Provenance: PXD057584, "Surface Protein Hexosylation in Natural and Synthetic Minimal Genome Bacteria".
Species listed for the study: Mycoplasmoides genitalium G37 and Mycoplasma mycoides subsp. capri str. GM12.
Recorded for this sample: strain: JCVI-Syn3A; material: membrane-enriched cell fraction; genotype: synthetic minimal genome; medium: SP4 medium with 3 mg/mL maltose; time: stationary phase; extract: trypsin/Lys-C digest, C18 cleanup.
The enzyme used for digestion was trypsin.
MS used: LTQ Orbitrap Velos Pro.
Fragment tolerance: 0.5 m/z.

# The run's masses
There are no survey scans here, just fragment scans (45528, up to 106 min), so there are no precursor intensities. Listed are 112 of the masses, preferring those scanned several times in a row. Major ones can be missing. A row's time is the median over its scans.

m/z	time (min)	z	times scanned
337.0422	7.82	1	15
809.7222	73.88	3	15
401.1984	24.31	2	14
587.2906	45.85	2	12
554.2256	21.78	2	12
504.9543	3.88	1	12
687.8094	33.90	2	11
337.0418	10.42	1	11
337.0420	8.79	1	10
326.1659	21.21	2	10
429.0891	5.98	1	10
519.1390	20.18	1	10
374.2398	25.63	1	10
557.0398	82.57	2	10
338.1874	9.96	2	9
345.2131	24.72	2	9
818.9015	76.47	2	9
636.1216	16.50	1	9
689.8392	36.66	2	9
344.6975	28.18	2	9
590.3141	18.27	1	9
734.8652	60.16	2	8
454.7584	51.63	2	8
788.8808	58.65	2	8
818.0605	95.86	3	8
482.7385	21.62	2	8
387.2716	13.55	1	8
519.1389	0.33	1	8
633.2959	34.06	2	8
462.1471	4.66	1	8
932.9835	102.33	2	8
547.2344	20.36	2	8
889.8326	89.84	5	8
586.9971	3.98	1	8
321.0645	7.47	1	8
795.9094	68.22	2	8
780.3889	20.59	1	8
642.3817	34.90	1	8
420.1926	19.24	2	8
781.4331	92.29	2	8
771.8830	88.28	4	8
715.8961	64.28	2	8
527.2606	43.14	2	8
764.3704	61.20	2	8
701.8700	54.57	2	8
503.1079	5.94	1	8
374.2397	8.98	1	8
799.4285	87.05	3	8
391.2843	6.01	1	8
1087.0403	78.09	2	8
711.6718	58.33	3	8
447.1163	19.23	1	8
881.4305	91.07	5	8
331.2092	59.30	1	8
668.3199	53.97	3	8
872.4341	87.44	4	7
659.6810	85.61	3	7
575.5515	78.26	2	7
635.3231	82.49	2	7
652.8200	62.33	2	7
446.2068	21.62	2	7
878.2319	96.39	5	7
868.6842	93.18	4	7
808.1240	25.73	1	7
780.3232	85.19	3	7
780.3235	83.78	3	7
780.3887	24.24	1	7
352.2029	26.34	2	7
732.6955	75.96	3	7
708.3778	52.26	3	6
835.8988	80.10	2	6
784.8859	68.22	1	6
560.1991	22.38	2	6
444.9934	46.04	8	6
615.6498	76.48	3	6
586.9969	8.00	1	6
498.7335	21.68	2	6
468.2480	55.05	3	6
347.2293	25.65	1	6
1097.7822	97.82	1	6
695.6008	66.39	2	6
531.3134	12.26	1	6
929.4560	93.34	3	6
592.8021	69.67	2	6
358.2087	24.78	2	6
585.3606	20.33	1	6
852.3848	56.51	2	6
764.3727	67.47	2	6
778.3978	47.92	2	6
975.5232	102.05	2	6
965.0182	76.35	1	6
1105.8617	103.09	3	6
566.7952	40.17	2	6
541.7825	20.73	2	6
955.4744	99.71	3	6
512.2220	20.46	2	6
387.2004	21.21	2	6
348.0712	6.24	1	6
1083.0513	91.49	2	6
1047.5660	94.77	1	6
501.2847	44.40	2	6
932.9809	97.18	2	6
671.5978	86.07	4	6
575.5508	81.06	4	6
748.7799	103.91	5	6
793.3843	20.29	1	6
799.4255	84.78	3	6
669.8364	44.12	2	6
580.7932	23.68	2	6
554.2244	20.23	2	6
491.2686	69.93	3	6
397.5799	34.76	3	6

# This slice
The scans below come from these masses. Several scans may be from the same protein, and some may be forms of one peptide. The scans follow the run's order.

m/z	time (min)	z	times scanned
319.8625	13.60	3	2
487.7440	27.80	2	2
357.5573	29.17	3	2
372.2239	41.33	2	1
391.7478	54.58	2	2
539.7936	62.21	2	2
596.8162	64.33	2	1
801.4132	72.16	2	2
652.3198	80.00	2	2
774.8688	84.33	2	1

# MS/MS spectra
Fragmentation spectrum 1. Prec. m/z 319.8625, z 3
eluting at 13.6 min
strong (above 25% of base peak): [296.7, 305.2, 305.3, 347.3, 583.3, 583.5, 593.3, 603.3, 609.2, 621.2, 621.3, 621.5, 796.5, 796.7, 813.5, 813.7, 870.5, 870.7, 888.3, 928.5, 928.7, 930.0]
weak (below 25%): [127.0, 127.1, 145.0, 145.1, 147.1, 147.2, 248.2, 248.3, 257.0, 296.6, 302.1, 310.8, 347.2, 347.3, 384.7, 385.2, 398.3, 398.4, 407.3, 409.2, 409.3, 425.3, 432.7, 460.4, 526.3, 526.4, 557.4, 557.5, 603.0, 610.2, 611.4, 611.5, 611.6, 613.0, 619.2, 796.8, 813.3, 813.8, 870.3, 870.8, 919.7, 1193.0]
Leading candidate: SGQKPIVTK (0.85)
Source protein: Large ribosomal subunit protein uL5 (rplE, Q6MSN8, Mycoplasma mycoides)
Fragment matches: 870.7 is y8, 813.7 is y7, 796.5 is y7-NH3, 347.3 is y3, 593.3 is b6-H2O, 248.2 is y2, 145.1 is b2, 611.5 is b6, 147.1 is y1, 127.1 is b2-H2O, 460.4 is y4, 557.5 is y5, 407.3 is y7(2+)

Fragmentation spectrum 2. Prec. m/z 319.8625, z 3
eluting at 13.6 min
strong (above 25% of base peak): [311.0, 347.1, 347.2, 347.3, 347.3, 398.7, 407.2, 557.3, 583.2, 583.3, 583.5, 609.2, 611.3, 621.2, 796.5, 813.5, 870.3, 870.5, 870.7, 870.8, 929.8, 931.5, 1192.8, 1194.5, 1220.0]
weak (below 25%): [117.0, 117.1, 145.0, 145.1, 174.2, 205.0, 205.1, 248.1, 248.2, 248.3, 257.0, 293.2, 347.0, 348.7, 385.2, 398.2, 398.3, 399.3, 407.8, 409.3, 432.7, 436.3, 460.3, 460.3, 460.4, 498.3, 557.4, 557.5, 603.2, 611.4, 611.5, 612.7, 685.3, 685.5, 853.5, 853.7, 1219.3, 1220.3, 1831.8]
The same precursor as scan 1 and at about the same time. Recurring here: scan 1's b6, y2, y3, y4, y5, y7, y7(2+) and y8.
Leading candidate: SGQKPIVTK (0.99)
Source protein: Large ribosomal subunit protein uL5 (rplE, Q6MSN8, Mycoplasma mycoides)
Fragment matches: 813.5 is y7, 870.5 is y8, 347.2 is y3, 611.3 is b6, 407.2 is y7(2+), 557.3 is y5, 685.5 is y6, 398.3 is y7-H2O(2+), 248.2 is y2, 853.5 is y8-NH3, 145.0 is b2, 460.3 is y4, 117.0 is a2, 436.3 is y8(2+), 174.2 is y3(2+), 498.3 is b5

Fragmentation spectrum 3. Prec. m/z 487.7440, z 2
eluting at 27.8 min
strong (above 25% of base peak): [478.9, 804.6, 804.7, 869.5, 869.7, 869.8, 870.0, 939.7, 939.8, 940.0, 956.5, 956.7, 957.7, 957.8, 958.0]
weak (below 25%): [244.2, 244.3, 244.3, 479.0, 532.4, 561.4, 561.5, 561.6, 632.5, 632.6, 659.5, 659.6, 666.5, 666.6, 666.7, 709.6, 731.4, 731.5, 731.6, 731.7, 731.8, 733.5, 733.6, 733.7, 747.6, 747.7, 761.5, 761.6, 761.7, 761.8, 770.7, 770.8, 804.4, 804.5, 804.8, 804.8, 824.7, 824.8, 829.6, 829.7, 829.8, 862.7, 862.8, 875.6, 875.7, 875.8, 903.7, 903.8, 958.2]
Leading candidate: GIGDATTDPK (0.35)
Source protein: Large ribosomal subunit protein uL5 (rplE, Q6MSN8, Mycoplasma mycoides), if the peptide is right
Fragment matches: 478.9 is precursor-H2O(2+), 804.6 is y8, 731.6 is b8, 244.3 is y2, 747.6 is y7, 561.5 is y5, 632.5 is y6

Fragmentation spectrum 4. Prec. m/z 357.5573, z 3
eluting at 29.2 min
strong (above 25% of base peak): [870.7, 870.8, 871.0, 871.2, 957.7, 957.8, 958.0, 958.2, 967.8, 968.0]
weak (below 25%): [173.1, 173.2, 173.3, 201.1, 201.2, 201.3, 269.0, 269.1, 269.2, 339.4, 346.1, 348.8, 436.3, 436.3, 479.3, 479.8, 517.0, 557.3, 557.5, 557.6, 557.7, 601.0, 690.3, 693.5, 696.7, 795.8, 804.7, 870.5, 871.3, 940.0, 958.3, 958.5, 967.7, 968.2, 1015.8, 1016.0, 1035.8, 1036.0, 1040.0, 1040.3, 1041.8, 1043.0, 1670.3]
Against scan 2, the neutral mass is about 113.08 Da heavier. Recurring here: scan 2's y5, y8 and y8(2+).
Leading candidate: LSGQKPIVTK (0.80)
Source protein: Large ribosomal subunit protein uL5 (rplE, Q6MSN8, Mycoplasma mycoides), if the peptide is right
Fragment matches: 958.0 is y9, 870.8 is y8, 201.2 is b2, 557.5 is y5, 436.3 is y8(2+), 173.2 is a2, 479.3 is y9(2+)

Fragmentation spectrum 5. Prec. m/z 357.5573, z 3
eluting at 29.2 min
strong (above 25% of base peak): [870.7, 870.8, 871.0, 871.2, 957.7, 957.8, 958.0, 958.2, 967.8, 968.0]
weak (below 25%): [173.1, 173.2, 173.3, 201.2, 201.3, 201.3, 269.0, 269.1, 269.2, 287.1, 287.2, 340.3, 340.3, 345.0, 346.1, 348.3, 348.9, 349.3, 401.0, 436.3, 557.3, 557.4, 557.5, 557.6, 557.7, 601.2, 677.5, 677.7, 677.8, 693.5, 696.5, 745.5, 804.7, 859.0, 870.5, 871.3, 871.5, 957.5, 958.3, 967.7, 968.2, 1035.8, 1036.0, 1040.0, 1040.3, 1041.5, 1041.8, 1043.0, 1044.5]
Leading candidate: LSGQKPIVTK (0.85)
Source protein: Large ribosomal subunit protein uL5 (rplE, Q6MSN8, Mycoplasma mycoides)
Fragment matches: 870.8 is y8, 957.8 is y9, 201.2 is b2, 557.5 is y5, 173.2 is a2

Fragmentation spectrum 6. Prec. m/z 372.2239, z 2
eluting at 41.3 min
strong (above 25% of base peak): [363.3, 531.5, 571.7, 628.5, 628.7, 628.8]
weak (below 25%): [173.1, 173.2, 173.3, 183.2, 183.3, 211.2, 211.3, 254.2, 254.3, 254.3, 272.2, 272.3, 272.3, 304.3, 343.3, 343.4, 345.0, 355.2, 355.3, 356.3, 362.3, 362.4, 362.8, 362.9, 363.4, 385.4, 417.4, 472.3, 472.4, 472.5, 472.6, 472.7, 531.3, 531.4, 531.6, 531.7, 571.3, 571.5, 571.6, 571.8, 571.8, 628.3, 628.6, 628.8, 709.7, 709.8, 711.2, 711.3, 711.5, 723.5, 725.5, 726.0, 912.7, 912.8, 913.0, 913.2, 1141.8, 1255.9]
Leading candidate: GLTISPR (0.45)
Source protein: Virulence signal region family protein (TS59_0699, A0AAE2EIZ3, Mycoplasma mycoides), if the peptide is right
Fragment matches: 363.3 is precursor-H2O(2+), 472.4 is y4 or b5, 254.3 is b3-H2O or y2-H2O, 385.4 is b4

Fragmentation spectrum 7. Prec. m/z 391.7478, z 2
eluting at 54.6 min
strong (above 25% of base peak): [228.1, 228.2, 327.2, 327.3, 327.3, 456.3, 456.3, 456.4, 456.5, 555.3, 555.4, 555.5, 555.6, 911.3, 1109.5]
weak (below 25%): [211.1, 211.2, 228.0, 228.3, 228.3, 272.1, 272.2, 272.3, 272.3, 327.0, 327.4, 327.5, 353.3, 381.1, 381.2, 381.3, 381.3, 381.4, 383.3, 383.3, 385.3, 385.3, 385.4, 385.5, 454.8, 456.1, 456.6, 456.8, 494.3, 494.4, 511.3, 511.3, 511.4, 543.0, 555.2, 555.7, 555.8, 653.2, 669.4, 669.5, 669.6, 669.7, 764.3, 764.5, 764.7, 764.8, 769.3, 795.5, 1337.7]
Leading candidate: INVALPR (0.99)
Source protein: Large ribosomal subunit protein uL5 (rplE, Q6MSN8, Mycoplasma mycoides)
Fragment matches: 555.4 is y5, 456.3 is y4, 327.3 is b3, 228.1 is b2, 385.3 is y3, 381.3 is b4-NH3, 272.2 is y2, 669.5 is y6, 511.3 is b5, 494.3 is b5-NH3, 211.1 is b2-NH3

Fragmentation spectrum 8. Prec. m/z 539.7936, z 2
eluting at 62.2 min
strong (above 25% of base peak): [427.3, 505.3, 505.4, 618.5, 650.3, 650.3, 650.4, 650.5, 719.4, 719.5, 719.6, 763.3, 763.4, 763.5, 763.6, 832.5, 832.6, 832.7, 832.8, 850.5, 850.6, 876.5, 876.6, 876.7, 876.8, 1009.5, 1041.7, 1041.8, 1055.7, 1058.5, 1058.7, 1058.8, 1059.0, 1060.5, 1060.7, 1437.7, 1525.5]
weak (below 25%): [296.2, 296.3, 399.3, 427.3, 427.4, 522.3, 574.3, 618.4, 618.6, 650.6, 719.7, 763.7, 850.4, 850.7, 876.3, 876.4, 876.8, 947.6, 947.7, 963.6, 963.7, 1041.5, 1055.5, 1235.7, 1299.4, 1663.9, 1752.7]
Leading candidate: MDITIVTSAK (0.85)
Source protein: Large ribosomal subunit protein uL5 (rplE, Q6MSN8, Mycoplasma mycoides)
Fragment matches: 719.5 is y7, 832.7 is y8, 505.3 is y5, 618.5 is y6, 947.6 is y9, 574.3 is b5

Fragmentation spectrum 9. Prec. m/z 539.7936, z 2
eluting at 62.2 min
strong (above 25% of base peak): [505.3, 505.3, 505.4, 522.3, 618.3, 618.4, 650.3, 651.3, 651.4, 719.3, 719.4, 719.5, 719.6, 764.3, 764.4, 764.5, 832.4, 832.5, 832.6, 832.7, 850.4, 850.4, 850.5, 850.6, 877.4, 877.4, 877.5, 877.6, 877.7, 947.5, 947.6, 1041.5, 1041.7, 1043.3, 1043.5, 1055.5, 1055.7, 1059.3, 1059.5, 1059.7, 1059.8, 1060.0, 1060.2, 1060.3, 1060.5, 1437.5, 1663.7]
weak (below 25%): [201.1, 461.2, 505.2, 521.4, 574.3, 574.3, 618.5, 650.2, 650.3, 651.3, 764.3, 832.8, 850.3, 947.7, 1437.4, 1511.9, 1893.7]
The same precursor as scan 8 and at about the same time. Shared peaks include that scan's b5, y5, y6, y7, y8 and y9.
Leading candidate: MDITIVTSAK (0.90)
Source protein: Large ribosomal subunit protein uL5 (rplE, Q6MSN8, Mycoplasma mycoides)
Fragment matches: 719.4 is y7, 832.6 is y8, 505.3 is y5, 618.4 is y6, 947.6 is y9, 574.3 is b5, 461.2 is b4, 201.1 is y2-NH3

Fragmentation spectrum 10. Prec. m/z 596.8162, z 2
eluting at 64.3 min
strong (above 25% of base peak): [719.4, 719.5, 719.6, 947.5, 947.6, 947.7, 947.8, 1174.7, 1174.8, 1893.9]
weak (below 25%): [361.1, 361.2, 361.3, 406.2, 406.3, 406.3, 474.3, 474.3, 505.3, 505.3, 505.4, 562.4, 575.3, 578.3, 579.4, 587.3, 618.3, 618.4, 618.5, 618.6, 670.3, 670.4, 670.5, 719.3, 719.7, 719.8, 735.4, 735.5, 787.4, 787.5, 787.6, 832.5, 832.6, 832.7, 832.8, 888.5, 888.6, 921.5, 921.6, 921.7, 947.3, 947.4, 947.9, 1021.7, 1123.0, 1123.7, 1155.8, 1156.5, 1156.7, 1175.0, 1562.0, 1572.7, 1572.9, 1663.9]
Leading candidate: [+57.0215]-GMDITIVTSAK (0.30); or GM[+57.0215]DITIVTSAK (0.05)
These differ only in where the modification sits.
Source protein: Large ribosomal subunit protein uL5 (rplE, Q6MSN8, Mycoplasma mycoides), if the peptide is right
Fragment matches (first sequence): 947.7 is y9, 719.5 is y7, 787.5 is b7, 361.2 is b3, 832.7 is y8, 505.3 is y5, 406.3 is y4, 618.4 is y6, 474.3 is b4, 670.4 is b6-H2O, 888.5 is b8, 575.3 is b5

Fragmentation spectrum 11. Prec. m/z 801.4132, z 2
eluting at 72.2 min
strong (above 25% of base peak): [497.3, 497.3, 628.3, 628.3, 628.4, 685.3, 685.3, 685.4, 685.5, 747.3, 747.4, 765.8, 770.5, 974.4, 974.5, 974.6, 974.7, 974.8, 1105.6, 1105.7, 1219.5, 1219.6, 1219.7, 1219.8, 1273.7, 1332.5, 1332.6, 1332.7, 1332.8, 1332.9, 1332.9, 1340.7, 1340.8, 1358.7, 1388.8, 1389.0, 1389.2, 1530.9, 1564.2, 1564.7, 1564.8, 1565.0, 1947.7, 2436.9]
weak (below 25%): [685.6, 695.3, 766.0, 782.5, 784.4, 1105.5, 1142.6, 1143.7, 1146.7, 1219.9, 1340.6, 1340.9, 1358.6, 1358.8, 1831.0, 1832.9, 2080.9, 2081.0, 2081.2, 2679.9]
Leading candidate: [+57.0215]-IVINMGIGDATTDPK (0.35)
Source protein: Large ribosomal subunit protein uL5 (rplE, Q6MSN8, Mycoplasma mycoides), if the peptide is right
Fragment matches: 974.6 is y10, 1332.7 is y13, 685.4 is b6, 1219.6 is y12, 628.3 is b5, 747.4 is y7, 1105.6 is y11, 497.3 is b4, 1340.8 is b13-H2O, 770.5 is a7, 1358.7 is b13, 1142.6 is b11

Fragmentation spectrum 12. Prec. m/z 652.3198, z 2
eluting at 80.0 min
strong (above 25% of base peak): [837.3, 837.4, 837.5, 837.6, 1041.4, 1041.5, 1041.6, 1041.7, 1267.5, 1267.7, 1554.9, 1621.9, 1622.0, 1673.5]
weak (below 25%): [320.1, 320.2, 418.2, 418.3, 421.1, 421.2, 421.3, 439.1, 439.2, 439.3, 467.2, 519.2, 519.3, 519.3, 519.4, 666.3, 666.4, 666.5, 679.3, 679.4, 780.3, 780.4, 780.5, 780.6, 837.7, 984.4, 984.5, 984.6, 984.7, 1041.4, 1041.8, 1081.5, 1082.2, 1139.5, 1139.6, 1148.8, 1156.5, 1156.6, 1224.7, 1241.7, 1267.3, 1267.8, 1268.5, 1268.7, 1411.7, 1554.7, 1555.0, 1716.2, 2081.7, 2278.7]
Leading candidate: FDGFGNFTTGIK (0.99)
Source protein: Large ribosomal subunit protein uL5 (rplE, Q6MSN8, Mycoplasma mycoides)
Fragment matches: 837.4 is y8, 1041.5 is y10, 519.3 is y5, 439.2 is a4, 666.4 is y6, 780.5 is y7, 1139.5 is b11-H2O or y11-NH3, 984.5 is y9, 1156.5 is y11, 320.2 is b3, 467.2 is b4, 418.3 is y4

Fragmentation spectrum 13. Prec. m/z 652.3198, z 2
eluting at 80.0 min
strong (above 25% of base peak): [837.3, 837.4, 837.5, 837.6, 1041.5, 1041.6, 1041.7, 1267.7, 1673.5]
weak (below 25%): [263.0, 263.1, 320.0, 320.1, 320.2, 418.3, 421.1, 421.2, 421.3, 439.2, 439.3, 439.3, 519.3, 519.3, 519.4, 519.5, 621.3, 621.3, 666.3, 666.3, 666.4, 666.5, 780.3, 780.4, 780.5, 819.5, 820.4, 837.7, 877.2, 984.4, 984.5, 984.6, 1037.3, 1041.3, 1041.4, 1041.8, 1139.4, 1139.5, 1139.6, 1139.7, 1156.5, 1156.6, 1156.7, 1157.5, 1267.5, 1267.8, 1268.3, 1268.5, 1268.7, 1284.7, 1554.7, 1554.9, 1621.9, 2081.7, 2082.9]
The same precursor as scan 12 and at about the same time. Recurring here: that scan's y4, y5, y6, y7, y8, y9, y10 and y11.
Leading candidate: FDGFGNFTTGIK (0.99)
Source protein: Large ribosomal subunit protein uL5 (rplE, Q6MSN8, Mycoplasma mycoides)
Fragment matches: 837.5 is y8, 1041.5 is y10, 519.3 is y5, 439.3 is a4, 780.4 is y7, 1156.7 is y11, 666.4 is y6, 984.5 is y9, 320.1 is b3, 1139.4 is b11-H2O or y11-NH3, 263.1 is b2, 819.5 is y8-H2O, 621.3 is b6-NH3, 418.3 is y4

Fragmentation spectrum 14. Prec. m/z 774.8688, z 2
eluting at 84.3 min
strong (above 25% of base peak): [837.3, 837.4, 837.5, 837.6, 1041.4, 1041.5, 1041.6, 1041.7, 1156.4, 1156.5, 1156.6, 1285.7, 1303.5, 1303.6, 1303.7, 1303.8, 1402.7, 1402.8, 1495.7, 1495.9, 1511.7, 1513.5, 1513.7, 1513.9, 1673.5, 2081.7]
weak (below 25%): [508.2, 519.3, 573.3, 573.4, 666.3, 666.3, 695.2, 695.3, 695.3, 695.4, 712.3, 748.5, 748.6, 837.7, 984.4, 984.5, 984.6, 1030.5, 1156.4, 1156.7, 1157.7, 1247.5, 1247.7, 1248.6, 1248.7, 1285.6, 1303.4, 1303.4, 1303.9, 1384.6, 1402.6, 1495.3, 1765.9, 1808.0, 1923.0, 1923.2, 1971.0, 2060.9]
Relative to scan 12, this peptide measures about 245.10 Da heavier. Shared peaks include that scan's y5, y6, y8, y9, y10 and y11. Shifted by that mass: that scan's b4 to 712.3 (b6 here).
Leading candidate: [+57.0215]-TSFDGFGNFTTGIK (0.75)
Source protein: Large ribosomal subunit protein uL5 (rplE, Q6MSN8, Mycoplasma mycoides), if the peptide is right
Fragment matches: 837.4 is y8, 1303.7 is y12, 1041.5 is y10, 1156.5 is y11, 1402.7 is b13, 712.3 is b6, 984.5 is y9, 666.3 is y6, 508.2 is b4, 1285.6 is y12-H2O, 1030.5 is b9, 519.3 is y5, 1384.6 is b13-H2O

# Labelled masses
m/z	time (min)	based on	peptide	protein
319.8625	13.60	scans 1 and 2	SGQKPIVTK	rplE
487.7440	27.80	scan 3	GIGDATTDPK (only a guess)	rplE, if the peptide is right
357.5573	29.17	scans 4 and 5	LSGQKPIVTK	rplE
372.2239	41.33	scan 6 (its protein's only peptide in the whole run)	GLTISPR (only a guess)	Virulence signal region family protein (A0AAE2EIZ3), if the peptide is right (rests on one peptide)
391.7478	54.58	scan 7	INVALPR	rplE
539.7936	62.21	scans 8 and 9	MDITIVTSAK	rplE
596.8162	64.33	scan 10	[+57.0215]-GMDITIVTSAK (only a guess)	rplE, if the peptide is right
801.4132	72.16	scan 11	[+57.0215]-IVINMGIGDATTDPK (only a guess)	rplE, if the peptide is right
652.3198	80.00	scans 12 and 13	FDGFGNFTTGIK	rplE
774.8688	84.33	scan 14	[+57.0215]-TSFDGFGNFTTGIK (uncertain)	rplE, if the peptide is right

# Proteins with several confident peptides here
- Scans 1, 2, 5, 7, 8, 9, 12 and 13: 5 peptides of Large ribosomal subunit protein uL5 (rplE, Q6MSN8, Mycoplasma mycoides). These scans cover residues 61-70, 105-111, 123-134 and 153-162 of its 180 residues. Scans 3, 4, 10, 11 and 14 may belong here too.